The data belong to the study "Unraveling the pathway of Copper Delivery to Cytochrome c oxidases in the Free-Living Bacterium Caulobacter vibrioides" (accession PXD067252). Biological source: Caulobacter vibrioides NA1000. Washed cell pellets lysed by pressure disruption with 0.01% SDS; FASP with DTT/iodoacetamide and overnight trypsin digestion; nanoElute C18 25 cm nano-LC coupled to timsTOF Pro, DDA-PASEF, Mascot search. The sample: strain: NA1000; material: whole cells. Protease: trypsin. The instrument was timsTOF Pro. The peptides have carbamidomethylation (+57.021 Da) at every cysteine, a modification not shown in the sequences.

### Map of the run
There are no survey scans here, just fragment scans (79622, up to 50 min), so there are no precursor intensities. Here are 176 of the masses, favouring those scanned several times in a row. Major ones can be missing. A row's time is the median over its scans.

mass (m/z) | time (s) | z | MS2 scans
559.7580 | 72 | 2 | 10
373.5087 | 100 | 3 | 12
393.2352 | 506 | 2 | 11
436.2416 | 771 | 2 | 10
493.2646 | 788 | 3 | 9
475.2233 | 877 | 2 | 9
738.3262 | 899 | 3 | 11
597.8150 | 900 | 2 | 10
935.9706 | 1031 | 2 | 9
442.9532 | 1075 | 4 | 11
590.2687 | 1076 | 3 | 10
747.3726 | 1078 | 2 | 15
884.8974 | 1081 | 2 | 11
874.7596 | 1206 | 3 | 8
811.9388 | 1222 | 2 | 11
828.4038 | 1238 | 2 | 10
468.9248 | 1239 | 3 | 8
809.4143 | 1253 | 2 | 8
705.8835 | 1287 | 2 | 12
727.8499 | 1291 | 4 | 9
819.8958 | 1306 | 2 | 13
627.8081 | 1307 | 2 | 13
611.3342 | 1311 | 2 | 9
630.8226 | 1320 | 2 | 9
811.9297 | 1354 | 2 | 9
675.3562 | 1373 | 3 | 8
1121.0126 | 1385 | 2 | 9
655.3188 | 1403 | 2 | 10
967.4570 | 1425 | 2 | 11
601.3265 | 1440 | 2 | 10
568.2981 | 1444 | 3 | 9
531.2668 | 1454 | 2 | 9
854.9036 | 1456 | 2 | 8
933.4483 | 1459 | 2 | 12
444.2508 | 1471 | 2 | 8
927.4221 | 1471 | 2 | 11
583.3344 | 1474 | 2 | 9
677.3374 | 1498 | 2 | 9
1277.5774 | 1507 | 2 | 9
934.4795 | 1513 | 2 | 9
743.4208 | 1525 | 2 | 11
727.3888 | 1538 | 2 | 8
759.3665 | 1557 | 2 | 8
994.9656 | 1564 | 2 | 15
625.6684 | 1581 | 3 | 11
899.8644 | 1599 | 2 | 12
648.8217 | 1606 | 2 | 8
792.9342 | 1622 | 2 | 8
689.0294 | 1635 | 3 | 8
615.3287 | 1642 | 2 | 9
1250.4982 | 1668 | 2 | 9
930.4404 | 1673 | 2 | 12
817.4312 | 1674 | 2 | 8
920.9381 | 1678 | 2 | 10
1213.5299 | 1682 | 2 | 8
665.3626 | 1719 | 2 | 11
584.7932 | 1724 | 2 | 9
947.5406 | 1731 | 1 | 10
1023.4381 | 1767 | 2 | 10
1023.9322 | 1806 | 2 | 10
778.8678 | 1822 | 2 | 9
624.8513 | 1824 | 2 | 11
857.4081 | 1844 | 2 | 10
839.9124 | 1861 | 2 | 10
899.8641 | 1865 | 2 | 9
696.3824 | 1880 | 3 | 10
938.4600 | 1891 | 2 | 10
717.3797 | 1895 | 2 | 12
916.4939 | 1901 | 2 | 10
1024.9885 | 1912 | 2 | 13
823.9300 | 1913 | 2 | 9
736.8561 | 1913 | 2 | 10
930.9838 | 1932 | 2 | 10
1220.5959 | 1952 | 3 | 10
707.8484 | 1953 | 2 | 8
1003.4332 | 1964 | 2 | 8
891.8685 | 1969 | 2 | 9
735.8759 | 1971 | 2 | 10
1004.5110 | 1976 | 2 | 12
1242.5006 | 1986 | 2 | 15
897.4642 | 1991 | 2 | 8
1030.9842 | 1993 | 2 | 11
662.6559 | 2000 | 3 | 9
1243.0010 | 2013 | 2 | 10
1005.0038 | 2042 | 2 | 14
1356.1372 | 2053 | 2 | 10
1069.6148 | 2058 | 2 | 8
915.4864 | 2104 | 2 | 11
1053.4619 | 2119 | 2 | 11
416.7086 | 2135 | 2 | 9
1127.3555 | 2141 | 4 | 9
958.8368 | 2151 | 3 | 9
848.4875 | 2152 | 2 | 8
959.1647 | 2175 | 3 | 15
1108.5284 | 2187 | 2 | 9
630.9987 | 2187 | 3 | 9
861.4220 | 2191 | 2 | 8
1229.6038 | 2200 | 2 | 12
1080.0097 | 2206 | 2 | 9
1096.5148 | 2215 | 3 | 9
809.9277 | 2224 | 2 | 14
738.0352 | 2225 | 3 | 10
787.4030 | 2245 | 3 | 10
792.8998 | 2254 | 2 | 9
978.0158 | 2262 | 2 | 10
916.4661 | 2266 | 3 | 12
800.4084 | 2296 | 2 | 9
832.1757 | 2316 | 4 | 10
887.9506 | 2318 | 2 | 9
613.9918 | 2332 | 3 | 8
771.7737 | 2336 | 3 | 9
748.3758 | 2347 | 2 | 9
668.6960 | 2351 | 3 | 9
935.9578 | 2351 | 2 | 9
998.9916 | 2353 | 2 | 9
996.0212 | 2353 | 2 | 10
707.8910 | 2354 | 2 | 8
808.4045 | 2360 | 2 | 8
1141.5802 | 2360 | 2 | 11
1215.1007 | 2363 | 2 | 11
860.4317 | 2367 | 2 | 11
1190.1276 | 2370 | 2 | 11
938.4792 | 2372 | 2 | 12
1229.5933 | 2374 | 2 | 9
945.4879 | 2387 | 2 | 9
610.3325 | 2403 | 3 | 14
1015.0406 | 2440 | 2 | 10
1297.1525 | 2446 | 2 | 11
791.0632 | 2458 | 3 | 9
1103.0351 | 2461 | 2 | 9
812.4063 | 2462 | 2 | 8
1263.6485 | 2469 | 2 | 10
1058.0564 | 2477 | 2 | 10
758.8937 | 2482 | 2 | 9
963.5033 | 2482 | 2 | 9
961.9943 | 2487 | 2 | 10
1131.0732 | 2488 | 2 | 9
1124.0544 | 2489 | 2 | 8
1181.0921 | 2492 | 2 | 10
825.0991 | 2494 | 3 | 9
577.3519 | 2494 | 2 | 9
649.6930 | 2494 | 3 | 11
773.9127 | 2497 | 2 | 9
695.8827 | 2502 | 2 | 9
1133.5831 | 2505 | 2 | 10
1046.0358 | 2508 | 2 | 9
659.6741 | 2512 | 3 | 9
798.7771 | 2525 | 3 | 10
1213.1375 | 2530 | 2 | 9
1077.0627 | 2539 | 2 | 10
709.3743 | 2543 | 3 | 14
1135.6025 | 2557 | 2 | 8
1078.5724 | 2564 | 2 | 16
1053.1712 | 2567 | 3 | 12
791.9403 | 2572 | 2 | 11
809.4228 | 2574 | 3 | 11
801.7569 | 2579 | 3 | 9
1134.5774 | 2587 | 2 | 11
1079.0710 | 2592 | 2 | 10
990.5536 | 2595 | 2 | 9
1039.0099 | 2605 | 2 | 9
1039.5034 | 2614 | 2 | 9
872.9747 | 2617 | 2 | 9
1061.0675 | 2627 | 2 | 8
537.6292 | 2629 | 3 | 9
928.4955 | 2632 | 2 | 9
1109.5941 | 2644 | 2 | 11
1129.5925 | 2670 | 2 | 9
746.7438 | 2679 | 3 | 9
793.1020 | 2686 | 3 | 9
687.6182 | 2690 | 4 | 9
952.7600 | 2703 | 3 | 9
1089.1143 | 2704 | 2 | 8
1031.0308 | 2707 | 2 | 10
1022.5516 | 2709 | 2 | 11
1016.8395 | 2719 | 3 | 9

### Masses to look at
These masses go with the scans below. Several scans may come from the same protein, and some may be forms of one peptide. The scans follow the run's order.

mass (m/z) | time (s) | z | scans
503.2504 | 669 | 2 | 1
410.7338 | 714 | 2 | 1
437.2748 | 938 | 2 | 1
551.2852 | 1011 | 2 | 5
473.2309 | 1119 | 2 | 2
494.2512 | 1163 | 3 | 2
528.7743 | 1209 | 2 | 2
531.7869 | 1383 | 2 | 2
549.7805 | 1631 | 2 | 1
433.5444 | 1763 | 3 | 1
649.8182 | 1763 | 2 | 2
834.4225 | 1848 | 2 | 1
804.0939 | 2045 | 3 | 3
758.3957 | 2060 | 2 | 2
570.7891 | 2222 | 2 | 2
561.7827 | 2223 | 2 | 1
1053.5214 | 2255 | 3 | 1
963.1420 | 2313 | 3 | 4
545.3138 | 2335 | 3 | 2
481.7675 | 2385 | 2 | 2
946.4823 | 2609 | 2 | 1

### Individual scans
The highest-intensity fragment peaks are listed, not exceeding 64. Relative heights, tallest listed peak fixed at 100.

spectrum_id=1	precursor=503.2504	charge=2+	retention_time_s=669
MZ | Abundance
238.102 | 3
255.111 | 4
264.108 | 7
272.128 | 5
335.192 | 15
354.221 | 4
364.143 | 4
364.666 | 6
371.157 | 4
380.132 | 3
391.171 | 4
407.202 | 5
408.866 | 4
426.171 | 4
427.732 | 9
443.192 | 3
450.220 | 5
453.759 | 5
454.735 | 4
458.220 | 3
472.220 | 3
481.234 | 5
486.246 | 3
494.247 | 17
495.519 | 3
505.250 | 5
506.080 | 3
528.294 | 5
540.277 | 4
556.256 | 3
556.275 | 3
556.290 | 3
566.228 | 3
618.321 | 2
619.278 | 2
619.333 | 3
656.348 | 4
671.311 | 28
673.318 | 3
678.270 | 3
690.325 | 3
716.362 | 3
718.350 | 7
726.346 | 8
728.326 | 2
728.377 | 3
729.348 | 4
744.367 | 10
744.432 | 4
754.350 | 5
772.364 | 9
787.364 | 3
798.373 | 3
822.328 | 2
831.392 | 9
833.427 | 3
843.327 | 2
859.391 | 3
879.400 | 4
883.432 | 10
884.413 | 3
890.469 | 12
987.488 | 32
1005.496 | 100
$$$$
Annotated peaks: b2-NH3 (255.11), y3 (335.19), b4-NH3 (426.17), b4 (443.19), y4 (450.22), p-H2O²⁺ (494.25), b5 (556.29), b6 (671.31), y7-H2O (716.36), a7 (744.37), b7-H2O (754.35), b7 (772.36), a8 (831.39), b8 (859.39), y8 (890.47), p (1005.50)
Putative peptide: DRNGLDTSK (prob. 99%)
Protein: 3-ketoacyl-CoA thiolase (CCNA_00075, A0A0H3C565)

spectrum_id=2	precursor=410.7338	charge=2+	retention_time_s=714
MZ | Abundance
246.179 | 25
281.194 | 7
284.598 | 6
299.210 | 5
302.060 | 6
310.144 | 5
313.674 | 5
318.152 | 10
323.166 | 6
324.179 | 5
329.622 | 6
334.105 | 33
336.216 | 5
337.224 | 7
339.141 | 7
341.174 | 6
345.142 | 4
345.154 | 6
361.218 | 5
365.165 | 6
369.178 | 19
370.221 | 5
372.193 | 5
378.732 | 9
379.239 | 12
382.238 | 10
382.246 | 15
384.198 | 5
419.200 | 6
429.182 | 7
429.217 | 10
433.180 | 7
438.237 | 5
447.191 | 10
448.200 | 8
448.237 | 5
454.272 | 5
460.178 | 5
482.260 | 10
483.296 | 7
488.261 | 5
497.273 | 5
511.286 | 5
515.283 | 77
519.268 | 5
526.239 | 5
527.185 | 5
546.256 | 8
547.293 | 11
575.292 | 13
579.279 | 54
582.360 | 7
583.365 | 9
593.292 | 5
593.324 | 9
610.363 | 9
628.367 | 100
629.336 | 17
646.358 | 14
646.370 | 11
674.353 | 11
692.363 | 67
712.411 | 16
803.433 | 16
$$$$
Annotated peaks: y2 (246.18), b3-H2O (281.19), b3 (299.21), GM[+15.9949]E internal (334.11), p-CH4SO²⁺ (378.73), b4-CH4SO (382.25), b4-NH3 (429.22), LGM[+15.9949]E internal (447.19), b5-CH4SO (511.29), y5-CH4SO (515.28), a5 (547.29), b5 (575.29), y5 (579.28), y6-CH4SO (628.37), a6 (646.36), b6 (674.35), y6 (692.36)
Putative peptide: KLGM[+15.9949]EVK (prob. 98%)
Protein: 3-ketoacyl-CoA thiolase (CCNA_00075, A0A0H3C565)

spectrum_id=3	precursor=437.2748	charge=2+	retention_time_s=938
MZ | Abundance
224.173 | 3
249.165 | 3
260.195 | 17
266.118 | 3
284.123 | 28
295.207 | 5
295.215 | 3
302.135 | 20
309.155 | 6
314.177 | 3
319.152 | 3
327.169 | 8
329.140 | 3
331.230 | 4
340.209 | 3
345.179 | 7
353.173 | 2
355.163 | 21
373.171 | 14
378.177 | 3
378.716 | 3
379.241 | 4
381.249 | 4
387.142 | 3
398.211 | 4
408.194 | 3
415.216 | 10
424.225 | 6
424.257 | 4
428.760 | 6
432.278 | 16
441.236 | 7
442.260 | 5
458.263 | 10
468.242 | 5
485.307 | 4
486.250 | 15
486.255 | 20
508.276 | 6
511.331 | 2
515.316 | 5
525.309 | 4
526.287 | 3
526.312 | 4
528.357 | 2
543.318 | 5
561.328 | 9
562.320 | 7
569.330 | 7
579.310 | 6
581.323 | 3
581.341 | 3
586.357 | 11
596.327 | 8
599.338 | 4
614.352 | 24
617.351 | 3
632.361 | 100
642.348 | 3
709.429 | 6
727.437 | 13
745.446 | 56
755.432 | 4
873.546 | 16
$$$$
Annotated peaks: b2-H2O (224.17), y2 (260.20), AET-H2O internal (284.12), b3-H2O (295.22), AET internal (302.14), y3 (331.23), AETA internal (373.17), IAET internal (415.22), b4-H2O (424.26), p-NH3²⁺ (428.76), y4 (432.28), b4 (442.26), a5 (515.32), b5-H2O (525.31), b5-NH3 (526.29), b5 (543.32), y5 (561.33), a6 (586.36), b6 (614.35), y6 (632.36), b7-H2O (709.43), b7 (727.44), y7 (745.45), p (873.55)
Putative peptide: KIAETAIK (prob. 99%)
Protein: NAD(P)H dehydrogenase (quinone) (CCNA_00833, B8H1H5)

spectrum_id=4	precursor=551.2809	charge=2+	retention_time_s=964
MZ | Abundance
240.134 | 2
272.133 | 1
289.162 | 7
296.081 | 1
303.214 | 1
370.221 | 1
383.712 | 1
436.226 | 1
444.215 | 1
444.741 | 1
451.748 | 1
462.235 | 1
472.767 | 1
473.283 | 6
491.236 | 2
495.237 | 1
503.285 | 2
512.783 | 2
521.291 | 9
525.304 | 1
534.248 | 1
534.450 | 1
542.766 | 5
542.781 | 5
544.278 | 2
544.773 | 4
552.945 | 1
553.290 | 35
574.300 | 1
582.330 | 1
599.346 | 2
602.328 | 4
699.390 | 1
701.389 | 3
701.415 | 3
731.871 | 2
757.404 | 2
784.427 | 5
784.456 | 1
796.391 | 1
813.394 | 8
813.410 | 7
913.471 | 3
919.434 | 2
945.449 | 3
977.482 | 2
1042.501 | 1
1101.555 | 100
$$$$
Annotated peaks: y2-NH3 (272.13), y2 (289.16), b4 (370.22), p-NH3²⁺ (542.77), b8 (813.39), y9 (945.45), p (1101.56)
Putative peptide: RAAAAWADNR (prob. 90%)
Protein: 3-ketoacyl-CoA thiolase (CCNA_00075, A0A0H3C565)

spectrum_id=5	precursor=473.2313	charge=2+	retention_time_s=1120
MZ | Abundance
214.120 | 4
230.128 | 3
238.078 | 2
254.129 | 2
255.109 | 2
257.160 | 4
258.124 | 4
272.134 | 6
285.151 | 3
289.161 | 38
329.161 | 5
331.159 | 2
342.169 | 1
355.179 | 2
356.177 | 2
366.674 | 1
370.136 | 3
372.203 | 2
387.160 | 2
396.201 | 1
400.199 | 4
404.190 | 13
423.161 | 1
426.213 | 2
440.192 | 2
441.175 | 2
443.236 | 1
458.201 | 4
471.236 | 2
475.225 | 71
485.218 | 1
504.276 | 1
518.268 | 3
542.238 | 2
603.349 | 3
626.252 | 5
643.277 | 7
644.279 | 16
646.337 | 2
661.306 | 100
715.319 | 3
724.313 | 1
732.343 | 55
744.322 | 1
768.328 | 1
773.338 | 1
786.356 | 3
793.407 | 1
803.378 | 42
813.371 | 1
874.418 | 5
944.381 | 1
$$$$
Annotated peaks: b3 (214.12), AW-CO internal (230.13), a4 (257.16), AW internal (258.12), y2-NH3 (272.13), b4 (285.15), y2 (289.16), AAW internal (329.16), y5²⁺ (331.16), y6²⁺ (366.67), y3-NH3 (387.16), AAAW internal (400.20), y3 (404.19), y4-NH3 (458.20), b5 (471.24), y4 (475.23), y5-NH3 (644.28), y5 (661.31), y6-NH3 (715.32), y6 (732.34), y7-NH3 (786.36), y7 (803.38), y8 (874.42)
Putative peptide: AAAAWADNR (prob. 99%)
Protein: 3-ketoacyl-CoA thiolase (CCNA_00075, A0A0H3C565)

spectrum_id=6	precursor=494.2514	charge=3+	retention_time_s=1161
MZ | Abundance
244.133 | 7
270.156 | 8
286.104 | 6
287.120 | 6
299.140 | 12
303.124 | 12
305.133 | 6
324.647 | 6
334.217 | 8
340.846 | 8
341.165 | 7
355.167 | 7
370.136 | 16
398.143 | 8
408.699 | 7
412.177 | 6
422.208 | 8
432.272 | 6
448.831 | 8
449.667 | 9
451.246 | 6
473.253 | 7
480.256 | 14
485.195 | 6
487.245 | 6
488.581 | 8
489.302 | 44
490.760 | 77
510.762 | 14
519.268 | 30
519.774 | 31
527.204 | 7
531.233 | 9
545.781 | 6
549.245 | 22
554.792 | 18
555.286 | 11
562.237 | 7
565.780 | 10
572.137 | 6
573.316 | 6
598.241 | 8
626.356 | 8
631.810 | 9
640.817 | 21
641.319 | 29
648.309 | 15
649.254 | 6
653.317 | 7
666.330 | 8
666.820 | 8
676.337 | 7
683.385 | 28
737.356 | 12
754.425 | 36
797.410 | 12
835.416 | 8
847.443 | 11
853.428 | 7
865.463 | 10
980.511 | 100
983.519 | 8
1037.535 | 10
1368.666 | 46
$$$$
Annotated peaks: no assignments
Putative peptide: no confident match

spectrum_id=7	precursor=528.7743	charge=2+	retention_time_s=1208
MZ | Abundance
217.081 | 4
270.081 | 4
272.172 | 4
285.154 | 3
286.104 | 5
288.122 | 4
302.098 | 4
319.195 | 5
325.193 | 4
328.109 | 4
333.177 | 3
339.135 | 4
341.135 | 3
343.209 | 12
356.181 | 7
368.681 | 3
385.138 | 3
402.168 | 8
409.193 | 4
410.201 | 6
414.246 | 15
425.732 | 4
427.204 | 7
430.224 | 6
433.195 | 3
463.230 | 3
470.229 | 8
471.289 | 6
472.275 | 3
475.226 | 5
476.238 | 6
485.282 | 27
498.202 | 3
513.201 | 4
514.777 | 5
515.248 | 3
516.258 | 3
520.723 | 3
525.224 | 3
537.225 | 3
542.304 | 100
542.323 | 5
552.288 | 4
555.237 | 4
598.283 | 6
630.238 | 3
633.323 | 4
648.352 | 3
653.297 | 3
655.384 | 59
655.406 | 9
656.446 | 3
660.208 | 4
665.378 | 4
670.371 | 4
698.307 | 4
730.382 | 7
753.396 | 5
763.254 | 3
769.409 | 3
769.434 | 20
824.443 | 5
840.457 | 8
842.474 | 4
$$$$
Annotated peaks: b2 (217.08), y2 (272.17), NLG internal (285.15), b3 (288.12), y3 (343.21), b4-NH3 (385.14), b4 (402.17), y4 (414.25), y5 (485.28), b5 (515.25), y6 (542.30), b6-NH3 (555.24), y7 (655.38), y8 (769.43), y9 (840.46)
Putative peptide: TDANLGAAAPR (prob. 99%)
Protein: Phosphate transport system permease protein PstA (pstA, A0A0H3C480)

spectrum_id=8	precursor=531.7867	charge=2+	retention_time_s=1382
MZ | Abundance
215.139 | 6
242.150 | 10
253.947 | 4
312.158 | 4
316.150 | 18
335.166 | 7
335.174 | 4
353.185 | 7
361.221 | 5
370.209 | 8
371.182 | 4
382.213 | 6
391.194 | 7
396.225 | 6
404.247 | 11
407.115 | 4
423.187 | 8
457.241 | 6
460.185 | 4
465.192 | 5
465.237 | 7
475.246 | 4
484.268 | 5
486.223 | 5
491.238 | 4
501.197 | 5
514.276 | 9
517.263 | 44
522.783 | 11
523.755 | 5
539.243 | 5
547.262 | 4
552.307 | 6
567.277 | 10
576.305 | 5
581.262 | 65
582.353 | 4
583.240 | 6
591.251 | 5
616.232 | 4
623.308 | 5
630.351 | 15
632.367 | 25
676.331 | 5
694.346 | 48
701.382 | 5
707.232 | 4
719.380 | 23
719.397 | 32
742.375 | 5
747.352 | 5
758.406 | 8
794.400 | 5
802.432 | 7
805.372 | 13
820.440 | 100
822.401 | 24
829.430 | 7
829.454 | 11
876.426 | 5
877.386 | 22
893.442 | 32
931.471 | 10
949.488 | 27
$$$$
Annotated peaks: a2 (215.14), SVE internal (316.15), y4 (404.25), y9²⁺ (475.25), p-H2O²⁺ (522.78), y6 (632.37), y7-H2O (701.38), y7 (719.40), y8-H2O (802.43), y8 (820.44), y9-H2O (931.47), y9 (949.49)
Putative peptide: LETSVESVAK (prob. 99%)
Protein: NAD(FAD)-utilizing dehydrogenase (CCNA_01545, A0A0H3C7P9)
Further peaks fit a co-eluting peptide: GLAQISAEM[+15.9949]K, 2+, precursor 532.28. Ions: b3 (242.15), b4 (370.21), y5 (581.26), y6 (694.35), y7 (822.40), y8 (893.44)

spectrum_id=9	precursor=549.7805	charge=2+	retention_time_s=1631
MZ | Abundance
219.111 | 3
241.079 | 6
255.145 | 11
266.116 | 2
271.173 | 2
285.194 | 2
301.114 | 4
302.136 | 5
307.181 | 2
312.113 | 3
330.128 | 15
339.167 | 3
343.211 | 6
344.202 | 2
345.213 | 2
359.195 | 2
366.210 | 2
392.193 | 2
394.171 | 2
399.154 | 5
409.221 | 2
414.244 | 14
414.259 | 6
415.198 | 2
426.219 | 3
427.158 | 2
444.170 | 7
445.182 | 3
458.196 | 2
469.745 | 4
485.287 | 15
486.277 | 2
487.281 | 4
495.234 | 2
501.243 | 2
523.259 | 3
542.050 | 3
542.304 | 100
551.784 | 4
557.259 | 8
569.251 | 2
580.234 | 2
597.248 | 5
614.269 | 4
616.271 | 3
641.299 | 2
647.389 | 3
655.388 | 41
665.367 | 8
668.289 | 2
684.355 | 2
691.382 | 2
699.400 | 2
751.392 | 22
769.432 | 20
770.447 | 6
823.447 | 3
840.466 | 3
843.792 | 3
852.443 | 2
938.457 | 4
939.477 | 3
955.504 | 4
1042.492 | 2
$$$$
Relative to scan 7, the neutral mass is about 42.01 Da heavier. Recurring here: that scan's y3, y4, y5, y6, y7, y8 and y9. Shifted by that mass: scan 7's b3 to 330.13, b4 to 444.17, b5 to 557.26.
Annotated peaks: b2-H2O (241.08), y2-NH3 (255.15), DAN internal (301.11), a3 (302.14), b3-H2O (312.11), b3 (330.13), y3 (343.21), y4 (414.24), b4 (444.17), y10-NH3²⁺ (469.75), y5 (485.29), y6 (542.30), b5 (557.26), b6-NH3 (597.25), b6 (614.27), y7 (655.39), b7-NH3 (668.29), y8 (769.43), y9-NH3 (823.45), y9 (840.47), y10-NH3 (938.46), y10 (955.50)
Putative peptide: [+42.0106]-TDANLGAAAPR (prob. 99%)
Protein: Phosphate transport system permease protein PstA (pstA, A0A0H3C480)

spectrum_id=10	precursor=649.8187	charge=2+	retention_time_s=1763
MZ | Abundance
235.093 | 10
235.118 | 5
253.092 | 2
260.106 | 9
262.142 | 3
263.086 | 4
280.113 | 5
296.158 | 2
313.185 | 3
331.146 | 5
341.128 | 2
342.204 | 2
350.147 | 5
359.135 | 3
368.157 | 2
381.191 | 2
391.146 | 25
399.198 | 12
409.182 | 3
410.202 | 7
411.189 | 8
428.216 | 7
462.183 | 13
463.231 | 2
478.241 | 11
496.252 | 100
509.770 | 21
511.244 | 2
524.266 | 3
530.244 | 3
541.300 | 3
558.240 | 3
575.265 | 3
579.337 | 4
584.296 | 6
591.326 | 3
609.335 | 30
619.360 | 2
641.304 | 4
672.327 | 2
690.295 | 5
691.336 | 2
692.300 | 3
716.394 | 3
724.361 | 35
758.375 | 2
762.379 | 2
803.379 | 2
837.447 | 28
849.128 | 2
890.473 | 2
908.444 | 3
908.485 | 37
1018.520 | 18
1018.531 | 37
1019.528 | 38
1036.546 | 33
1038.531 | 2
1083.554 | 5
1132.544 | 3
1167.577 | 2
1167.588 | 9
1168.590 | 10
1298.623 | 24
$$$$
Annotated peaks: a2 (235.09), PH internal (235.12), HD internal (253.09), MQ internal (260.11), y2 (262.14), b2 (263.09), QAL internal (313.19), MQA internal (331.15), LDI internal (342.20), PHD internal (350.15), y3-H2O (381.19), b3 (391.15), y3 (399.20), QALD internal (428.22), b4 (462.18), DIPH internal (463.23), y4-H2O (478.24), y4 (496.25), y9-H2O²⁺ (509.77), b5-NH3 (558.24), b5 (575.27), y10²⁺ (584.30), y5-H2O (591.33), y5 (609.34), p-NH3²⁺ (641.30), b6 (690.30), y6 (724.36), b7 (803.38), y7 (837.45), y8-H2O (890.47), y8 (908.49), y9-H2O (1018.53), y9-H2O M+1 (1019.53), y9 (1036.55), y10 (1167.59), y10 M+1 (1168.59), p (1298.62)
Putative peptide: MMQALDIPHDK (prob. 99%)
Protein: 3-ketoacyl-CoA thiolase (CCNA_00075, A0A0H3C565)

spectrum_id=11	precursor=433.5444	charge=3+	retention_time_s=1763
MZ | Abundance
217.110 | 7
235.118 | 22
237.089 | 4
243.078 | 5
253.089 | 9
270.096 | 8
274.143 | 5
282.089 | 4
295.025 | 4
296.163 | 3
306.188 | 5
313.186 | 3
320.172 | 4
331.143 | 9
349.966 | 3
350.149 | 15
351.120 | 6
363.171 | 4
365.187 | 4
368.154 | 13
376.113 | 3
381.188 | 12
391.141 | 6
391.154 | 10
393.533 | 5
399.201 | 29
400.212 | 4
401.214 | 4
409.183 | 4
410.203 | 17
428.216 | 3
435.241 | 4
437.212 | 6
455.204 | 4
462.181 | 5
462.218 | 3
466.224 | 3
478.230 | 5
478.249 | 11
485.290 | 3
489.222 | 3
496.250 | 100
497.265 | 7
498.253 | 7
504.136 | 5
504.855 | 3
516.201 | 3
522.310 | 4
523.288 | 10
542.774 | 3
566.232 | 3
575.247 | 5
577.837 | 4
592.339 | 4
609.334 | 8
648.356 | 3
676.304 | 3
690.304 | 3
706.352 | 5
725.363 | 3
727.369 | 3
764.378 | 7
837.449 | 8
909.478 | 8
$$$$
The same neutral mass as scan 10, in a different charge state and at about the same time. Recurring here: scan 10's b3, b4, b6, y3, y4, y5 and y7.
Annotated peaks: y5-H2O²⁺ (296.16), QAL internal (313.19), MQA internal (331.14), y3-H2O (381.19), b3 (391.14), y3 (399.20), QALD internal (428.22), b4 (462.18), y4-H2O (478.25), y4 (496.25), y5 (609.33), b6 (690.30), y6-H2O (706.35), y7 (837.45)
Putative peptide: MMQALDIPHDK (prob. 99%)
Protein: 3-ketoacyl-CoA thiolase (CCNA_00075, A0A0H3C565)

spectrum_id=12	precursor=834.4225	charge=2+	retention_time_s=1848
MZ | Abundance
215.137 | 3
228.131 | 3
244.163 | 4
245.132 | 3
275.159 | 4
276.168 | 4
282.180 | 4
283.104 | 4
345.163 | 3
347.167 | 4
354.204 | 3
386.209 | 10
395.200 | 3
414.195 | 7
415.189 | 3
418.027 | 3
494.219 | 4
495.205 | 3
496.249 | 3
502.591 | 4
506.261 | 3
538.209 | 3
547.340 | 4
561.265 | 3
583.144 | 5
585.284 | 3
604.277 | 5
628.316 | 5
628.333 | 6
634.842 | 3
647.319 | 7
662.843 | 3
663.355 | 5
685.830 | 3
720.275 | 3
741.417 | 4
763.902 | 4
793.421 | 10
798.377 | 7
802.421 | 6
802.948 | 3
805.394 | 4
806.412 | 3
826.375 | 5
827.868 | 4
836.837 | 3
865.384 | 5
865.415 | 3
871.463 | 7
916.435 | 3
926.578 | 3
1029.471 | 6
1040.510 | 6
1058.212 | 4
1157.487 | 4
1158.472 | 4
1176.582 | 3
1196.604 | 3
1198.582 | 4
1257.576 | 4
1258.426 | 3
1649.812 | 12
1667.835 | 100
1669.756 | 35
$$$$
Annotated peaks: b10-NH3²⁺ (506.26), b6 (628.33), y13²⁺ (662.84), b7 (741.42), y8 (798.38), p-CH4SO²⁺ (802.42), y10 (1040.51), y12 (1196.60), p (1667.84)
Putative peptide: EVDKGVIEASFAM[+15.9949]GAK (prob. 90%)
Protein: ABC transporter permease protein (CCNA_02750, A0A0H3CBD2)

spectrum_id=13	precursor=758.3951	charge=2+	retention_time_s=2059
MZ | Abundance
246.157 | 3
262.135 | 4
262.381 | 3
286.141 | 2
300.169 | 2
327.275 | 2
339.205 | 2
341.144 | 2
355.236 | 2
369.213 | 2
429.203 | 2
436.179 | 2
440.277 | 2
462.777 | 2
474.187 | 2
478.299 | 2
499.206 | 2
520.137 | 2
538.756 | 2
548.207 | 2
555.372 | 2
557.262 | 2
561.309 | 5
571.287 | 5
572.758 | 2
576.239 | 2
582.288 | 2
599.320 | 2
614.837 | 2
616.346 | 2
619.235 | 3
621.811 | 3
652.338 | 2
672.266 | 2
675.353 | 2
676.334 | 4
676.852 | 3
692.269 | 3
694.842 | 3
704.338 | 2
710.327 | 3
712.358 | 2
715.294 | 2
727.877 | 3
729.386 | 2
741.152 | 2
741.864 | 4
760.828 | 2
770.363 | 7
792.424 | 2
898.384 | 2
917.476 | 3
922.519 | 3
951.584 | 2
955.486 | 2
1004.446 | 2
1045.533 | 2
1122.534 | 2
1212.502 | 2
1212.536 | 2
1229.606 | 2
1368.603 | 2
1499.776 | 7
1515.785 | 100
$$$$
Annotated peaks: b3-H2O (339.21), y4 (561.31), b9²⁺ (571.29), b5-NH3 (582.29), b5 (599.32), y5 (676.33), y7 (917.48), b8 (955.49), y8 (1045.53), p (1515.79)
Putative peptide: KLDNQQLDWLDK (prob. 90%)
Protein: Phosphate transport system permease protein PstA (pstA, A0A0H3C480)

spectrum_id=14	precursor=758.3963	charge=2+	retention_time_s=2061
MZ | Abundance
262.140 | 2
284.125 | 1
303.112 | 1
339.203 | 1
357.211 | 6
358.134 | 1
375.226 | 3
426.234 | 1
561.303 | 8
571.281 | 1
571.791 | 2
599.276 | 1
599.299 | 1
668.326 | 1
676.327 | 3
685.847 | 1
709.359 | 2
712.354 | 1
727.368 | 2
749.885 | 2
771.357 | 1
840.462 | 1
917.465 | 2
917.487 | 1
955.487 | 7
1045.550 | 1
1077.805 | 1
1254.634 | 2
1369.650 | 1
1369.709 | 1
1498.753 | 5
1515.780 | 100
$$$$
Same precursor as scan 13 and at about the same time. Shared peaks include scan 13's b8, b9²⁺, y4, y5, y7 and y8.
Annotated peaks: y2 (262.14), b3-H2O (339.20), b3 (357.21), DNQ internal (358.13), y3 (375.23), y4 (561.30), b9²⁺ (571.28), y5 (676.33), y11-NH3²⁺ (685.85), b6-H2O (709.36), b6 (727.37), p-NH3²⁺ (749.89), b7 (840.46), y7 (917.47), b8 (955.49), y8 (1045.55), b10 (1254.63), b11 (1369.65), p (1515.78)
Putative peptide: KLDNQQLDWLDK (prob. 99%)
Protein: Phosphate transport system permease protein PstA (pstA, A0A0H3C480)

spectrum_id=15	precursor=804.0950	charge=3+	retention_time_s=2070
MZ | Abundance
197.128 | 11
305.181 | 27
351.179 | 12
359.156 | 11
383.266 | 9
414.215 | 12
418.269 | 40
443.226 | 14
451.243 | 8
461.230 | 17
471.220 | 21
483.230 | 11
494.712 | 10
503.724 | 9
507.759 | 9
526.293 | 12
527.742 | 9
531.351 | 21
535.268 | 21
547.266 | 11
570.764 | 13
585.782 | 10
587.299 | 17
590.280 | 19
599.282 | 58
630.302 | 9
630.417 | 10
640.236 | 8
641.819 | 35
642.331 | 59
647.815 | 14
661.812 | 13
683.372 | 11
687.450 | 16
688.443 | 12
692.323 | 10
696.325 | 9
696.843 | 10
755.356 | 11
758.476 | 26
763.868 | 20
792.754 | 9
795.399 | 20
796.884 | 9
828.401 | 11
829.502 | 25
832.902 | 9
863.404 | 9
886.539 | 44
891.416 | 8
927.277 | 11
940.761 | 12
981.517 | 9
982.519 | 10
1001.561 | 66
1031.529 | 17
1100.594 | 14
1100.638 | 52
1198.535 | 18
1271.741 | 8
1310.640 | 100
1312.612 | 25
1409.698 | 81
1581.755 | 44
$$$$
Annotated peaks: y3 (305.18), b3 (351.18), GVLI internal (383.27), y4 (418.27), y5 (531.35), b11²⁺ (570.76), b5 (587.30), b12-H2O²⁺ (590.28), b12²⁺ (599.28), y6 (630.42), y7 (687.45), b14-NH3²⁺ (696.84), y8 (758.48), b7 (795.40), y9 (829.50), y10 (886.54), y11 (1001.56), y12 (1100.64), b13 (1310.64), b14 (1409.70), b16 (1581.76)
Putative peptide: VNHVHHAGNSSGIVDGAAGVLIGTK (prob. 99%)
Protein: 3-ketoacyl-CoA thiolase (CCNA_00075, A0A0H3C565)

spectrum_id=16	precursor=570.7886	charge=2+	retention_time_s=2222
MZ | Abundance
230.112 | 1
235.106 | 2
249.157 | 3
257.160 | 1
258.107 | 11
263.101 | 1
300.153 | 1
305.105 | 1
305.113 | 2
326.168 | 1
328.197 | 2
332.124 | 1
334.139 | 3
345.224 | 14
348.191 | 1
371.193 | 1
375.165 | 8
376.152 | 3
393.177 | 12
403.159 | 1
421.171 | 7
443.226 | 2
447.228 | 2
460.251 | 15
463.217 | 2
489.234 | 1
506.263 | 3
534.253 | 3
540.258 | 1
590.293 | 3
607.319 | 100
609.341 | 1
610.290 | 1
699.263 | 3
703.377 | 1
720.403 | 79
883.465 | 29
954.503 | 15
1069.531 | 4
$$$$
Annotated peaks: a3 (230.11), AY internal (235.11), y2-NH3 (257.16), b3 (258.11), FD internal (263.10), y3-NH3 (328.20), FDA internal (334.14), y3 (345.22), AYI internal (348.19), a4 (393.18), b4-H2O (403.16), b4 (421.17), y4-NH3 (443.23), y4 (460.25), DAYI internal (463.22), a5 (506.26), b5 (534.25), y5-NH3 (590.29), y5 (607.32), y6-NH3 (703.38), y6 (720.40), y7 (883.47), y8 (954.50), y9 (1069.53)
Putative peptide: ADAYIFDAVR (prob. 99%)
Protein: 3-ketoacyl-CoA thiolase (CCNA_00075, A0A0H3C565)

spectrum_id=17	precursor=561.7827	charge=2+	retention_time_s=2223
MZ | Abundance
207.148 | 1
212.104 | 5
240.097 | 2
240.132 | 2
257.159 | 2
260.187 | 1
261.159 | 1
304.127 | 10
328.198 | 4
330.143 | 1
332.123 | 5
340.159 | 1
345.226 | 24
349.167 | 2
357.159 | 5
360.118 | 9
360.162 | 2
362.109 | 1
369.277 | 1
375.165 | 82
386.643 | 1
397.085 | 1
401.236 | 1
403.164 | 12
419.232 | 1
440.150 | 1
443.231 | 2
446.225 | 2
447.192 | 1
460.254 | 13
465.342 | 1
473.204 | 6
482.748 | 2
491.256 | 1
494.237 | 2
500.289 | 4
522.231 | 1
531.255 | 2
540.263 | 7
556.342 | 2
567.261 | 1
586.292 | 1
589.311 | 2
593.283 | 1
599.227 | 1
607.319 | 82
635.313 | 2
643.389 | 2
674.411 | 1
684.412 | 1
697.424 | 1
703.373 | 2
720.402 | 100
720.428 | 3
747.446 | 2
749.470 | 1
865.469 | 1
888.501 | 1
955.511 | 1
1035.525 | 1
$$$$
Compared with scan 16, this peptide measures about 18.01 Da lighter. The peaks in common include that scan's y3, y4, y5 and y6. Moved by the same mass: scan 16's b3 to 240.10, b4 to 403.16.
Annotated peaks: a3 (212.10), b3 (240.10), y2-NH3 (257.16), IF internal (261.16), y3-NH3 (328.20), D[-18.0106]AY internal (332.12), y3 (345.23), a4 (375.17), b4 (403.16), y4-NH3 (443.23), y4 (460.25), y5-H2O (589.31), y5 (607.32), y6-NH3 (703.37), y6 (720.40), y7-H2O (865.47)
Putative peptide: AD[-18.0106]AYIFDAVR (prob. 85%)
Protein: 3-ketoacyl-CoA thiolase (CCNA_00075, A0A0H3C565)

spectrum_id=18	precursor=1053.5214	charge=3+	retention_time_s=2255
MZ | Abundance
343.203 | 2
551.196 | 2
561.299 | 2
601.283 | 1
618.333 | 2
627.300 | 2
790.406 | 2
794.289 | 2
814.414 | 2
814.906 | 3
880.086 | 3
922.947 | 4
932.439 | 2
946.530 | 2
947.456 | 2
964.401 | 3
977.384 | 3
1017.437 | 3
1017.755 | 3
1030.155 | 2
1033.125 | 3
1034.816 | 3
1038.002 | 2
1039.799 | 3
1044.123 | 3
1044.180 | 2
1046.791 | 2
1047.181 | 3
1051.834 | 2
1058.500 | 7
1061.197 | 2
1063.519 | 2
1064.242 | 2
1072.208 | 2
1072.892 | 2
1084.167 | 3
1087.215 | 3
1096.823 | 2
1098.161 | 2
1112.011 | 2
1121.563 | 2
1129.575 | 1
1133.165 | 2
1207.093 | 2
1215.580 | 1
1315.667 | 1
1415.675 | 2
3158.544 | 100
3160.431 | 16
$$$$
Annotated peaks: y5 (561.30), b11²⁺ (601.28), y6 (618.33), b15²⁺ (814.41), b17²⁺ (922.95), y9 (932.44), b23²⁺ (1207.09), y12 (1215.58), b13 (1415.68), p (3158.54)
Putative peptide: DRNGLDTSKVDDVVLGCVSPVGEQGSDIAR (prob. 90%)
Protein: 3-ketoacyl-CoA thiolase (CCNA_00075, A0A0H3C565)

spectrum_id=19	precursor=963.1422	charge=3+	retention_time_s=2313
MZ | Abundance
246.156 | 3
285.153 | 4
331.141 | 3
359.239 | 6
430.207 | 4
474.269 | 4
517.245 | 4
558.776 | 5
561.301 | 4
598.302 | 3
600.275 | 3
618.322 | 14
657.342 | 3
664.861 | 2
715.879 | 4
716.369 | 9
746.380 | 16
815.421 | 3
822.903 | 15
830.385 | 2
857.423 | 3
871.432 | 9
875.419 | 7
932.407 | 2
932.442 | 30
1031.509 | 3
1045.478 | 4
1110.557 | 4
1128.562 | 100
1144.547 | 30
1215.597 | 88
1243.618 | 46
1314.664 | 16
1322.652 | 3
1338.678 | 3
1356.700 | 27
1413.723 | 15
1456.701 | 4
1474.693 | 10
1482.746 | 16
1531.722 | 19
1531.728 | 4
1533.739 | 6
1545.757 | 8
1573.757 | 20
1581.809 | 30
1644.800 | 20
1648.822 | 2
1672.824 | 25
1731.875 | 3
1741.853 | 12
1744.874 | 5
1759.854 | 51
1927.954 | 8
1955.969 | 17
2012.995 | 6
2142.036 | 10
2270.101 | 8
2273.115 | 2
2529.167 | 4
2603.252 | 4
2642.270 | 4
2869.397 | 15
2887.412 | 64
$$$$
Relative to scan 18, the neutral mass is about 271.14 Da lighter. Recurring here: scan 18's y5, y6, y9 and y12. Shifted by that mass: scan 18's b13 to 1144.55 (b11 here).
Annotated peaks: y2 (246.16), b3 (285.15), LGC internal (331.14), y3 (359.24), y4 (474.27), y5 (561.30), y6 (618.32), y7 (746.38), b8 (815.42), y16²⁺ (822.90), b17-H2O²⁺ (871.43), y8 (875.42), y9 (932.44), y10 (1031.51), b10 (1045.48), y11-H2O (1110.56), y11 (1128.56), b11 (1144.55), y12 (1215.60), b12 (1243.62), y13 (1314.66), b13-H2O (1338.68), b13 (1356.70), b14 (1413.72), y14 (1474.69), y15 (1531.72), a15 (1545.76), b15 (1573.76), y16 (1644.80), b16 (1672.82), b17-H2O (1741.85), b17 (1759.85), b19 (1955.97), b20 (2013.00), b21 (2142.04), b22 (2270.10), b25 (2529.17), y25 (2603.25), b26 (2642.27), p (2887.41)
Putative peptide: NGLDTSKVDDVVLGCVSPVGEQGSDIAR (prob. 99%)
Protein: 3-ketoacyl-CoA thiolase (CCNA_00075, A0A0H3C565)

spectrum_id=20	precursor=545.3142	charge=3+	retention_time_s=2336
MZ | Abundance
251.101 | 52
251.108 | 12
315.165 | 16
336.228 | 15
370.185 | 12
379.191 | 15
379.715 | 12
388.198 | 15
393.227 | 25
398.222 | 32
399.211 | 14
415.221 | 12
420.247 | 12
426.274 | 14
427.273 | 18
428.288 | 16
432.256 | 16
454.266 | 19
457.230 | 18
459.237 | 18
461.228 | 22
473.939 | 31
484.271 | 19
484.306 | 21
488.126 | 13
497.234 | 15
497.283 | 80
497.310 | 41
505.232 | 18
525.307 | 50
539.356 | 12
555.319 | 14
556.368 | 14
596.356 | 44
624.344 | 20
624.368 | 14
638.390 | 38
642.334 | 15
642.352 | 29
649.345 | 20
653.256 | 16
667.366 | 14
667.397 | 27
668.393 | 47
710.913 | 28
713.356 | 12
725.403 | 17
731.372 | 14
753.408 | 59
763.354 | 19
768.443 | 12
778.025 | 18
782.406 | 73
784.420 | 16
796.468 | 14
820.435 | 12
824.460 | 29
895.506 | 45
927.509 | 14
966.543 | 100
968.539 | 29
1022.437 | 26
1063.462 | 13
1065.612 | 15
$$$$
Annotated peaks: VVGH internal (393.23), y4 (398.22), PLSGV internal (454.27), y15³⁺ (473.94), y5 (497.28), PLSGVA internal (525.31), y6 (596.36), y7 (667.40), b7 (668.39), y8 (782.41), y9 (895.51), y10 (966.54), y11 (1065.61)
Putative peptide: LTPLSGVALDAVVGHGK (prob. 99%)
Protein: NAD(FAD)-utilizing dehydrogenase (CCNA_01545, A0A0H3C7P9)

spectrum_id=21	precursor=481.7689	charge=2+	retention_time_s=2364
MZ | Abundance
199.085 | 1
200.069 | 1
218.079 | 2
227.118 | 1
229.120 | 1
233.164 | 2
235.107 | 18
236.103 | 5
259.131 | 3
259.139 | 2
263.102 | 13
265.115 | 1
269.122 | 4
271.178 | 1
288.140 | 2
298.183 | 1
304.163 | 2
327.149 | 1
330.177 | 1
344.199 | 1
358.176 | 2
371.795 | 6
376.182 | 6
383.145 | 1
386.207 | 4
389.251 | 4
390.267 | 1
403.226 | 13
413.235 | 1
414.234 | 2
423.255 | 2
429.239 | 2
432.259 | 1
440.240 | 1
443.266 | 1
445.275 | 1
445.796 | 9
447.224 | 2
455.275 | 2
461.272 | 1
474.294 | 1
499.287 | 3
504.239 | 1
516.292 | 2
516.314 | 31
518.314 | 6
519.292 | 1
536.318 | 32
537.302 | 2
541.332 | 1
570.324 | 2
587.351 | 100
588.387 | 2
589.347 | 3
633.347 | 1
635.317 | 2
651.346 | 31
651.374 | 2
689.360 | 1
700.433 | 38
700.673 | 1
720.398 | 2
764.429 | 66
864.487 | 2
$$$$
Annotated peaks: VE internal (229.12), a2 (235.11), b2 (263.10), y2 (304.16), b3-H2O (358.18), b3 (376.18), y3-NH3 (386.21), y3 (403.23), b4 (447.22), y4-NH3 (499.29), y4 (516.31), y5-NH3 (570.32), y5 (587.35), y6 (700.43)
Putative peptide: DFIALVER (prob. 99%)
Protein: NAD(FAD)-utilizing dehydrogenase (CCNA_01545, A0A0H3C7P9)

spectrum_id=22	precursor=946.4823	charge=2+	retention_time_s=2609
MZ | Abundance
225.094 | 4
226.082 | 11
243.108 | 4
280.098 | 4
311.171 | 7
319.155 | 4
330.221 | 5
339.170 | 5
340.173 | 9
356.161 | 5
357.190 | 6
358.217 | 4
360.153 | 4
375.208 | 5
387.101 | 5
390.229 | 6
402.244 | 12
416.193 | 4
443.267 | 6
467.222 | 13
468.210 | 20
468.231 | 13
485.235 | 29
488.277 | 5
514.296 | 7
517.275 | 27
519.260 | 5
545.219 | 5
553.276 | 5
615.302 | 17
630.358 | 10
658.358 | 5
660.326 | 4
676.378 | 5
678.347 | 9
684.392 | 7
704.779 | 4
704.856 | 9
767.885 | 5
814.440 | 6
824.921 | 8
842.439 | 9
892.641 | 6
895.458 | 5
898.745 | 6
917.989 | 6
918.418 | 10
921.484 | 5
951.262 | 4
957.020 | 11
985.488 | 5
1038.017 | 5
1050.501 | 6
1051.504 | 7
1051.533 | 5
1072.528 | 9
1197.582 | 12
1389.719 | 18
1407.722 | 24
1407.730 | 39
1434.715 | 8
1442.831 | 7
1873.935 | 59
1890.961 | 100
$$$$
Annotated peaks: no assignments
Putative peptide: unidentified

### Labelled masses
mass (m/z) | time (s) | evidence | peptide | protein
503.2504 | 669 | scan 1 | DRNGLDTSK | 3-ketoacyl-CoA thiolase (A0A0H3C565)
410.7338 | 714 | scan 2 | KLGM[+15.9949]EVK | 3-ketoacyl-CoA thiolase (A0A0H3C565)
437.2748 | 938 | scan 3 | KIAETAIK | CCNA_00833
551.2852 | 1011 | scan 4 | RAAAAWADNR | 3-ketoacyl-CoA thiolase (A0A0H3C565)
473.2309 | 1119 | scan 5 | AAAAWADNR | 3-ketoacyl-CoA thiolase (A0A0H3C565)
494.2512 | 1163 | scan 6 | unassigned | -
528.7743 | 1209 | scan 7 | TDANLGAAAPR | pstA
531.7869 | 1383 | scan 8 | LETSVESVAK | NAD(FAD)-utilizing dehydrogenase (A0A0H3C7P9)
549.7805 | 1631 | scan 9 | [+42.0106]-TDANLGAAAPR | pstA
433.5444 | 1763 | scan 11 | MMQALDIPHDK | 3-ketoacyl-CoA thiolase (A0A0H3C565)
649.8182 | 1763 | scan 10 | MMQALDIPHDK | 3-ketoacyl-CoA thiolase (A0A0H3C565)
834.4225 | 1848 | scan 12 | EVDKGVIEASFAM[+15.9949]GAK | ABC transporter permease protein (A0A0H3CBD2)
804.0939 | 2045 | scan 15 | VNHVHHAGNSSGIVDGAAGVLIGTK | 3-ketoacyl-CoA thiolase (A0A0H3C565)
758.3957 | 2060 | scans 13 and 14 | KLDNQQLDWLDK | pstA
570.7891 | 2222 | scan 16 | ADAYIFDAVR | 3-ketoacyl-CoA thiolase (A0A0H3C565)
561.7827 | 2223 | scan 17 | AD[-18.0106]AYIFDAVR | 3-ketoacyl-CoA thiolase (A0A0H3C565)
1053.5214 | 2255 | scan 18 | DRNGLDTSKVDDVVLGCVSPVGEQGSDIAR | 3-ketoacyl-CoA thiolase (A0A0H3C565)
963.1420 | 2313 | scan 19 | NGLDTSKVDDVVLGCVSPVGEQGSDIAR | 3-ketoacyl-CoA thiolase (A0A0H3C565)
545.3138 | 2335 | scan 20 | LTPLSGVALDAVVGHGK | NAD(FAD)-utilizing dehydrogenase (A0A0H3C7P9)
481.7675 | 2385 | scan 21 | DFIALVER | NAD(FAD)-utilizing dehydrogenase (A0A0H3C7P9)
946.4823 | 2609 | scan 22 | unassigned | -

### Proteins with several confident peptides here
- Scans 1, 2, 4, 5, 10, 11, 15, 16, 17, 18 and 19: 9 peptides of 3-ketoacyl-CoA thiolase (CCNA_00075, A0A0H3C565). These scans cover residues 2-11, 41-70, 176-185, 246-270, 311-317 and 335-345 of its 401 residues.
- Scans 7, 9, 13 and 14: 2 peptides of Phosphate transport system permease protein PstA (pstA, A0A0H3C480). These scans cover residues 2-12 and 169-180 of its 431 residues.
- Scans 8, 20 and 21: 3 peptides of NAD(FAD)-utilizing dehydrogenase (CCNA_01545, A0A0H3C7P9). These scans cover residues 81-88, 127-136 and 204-220 of its 393 residues.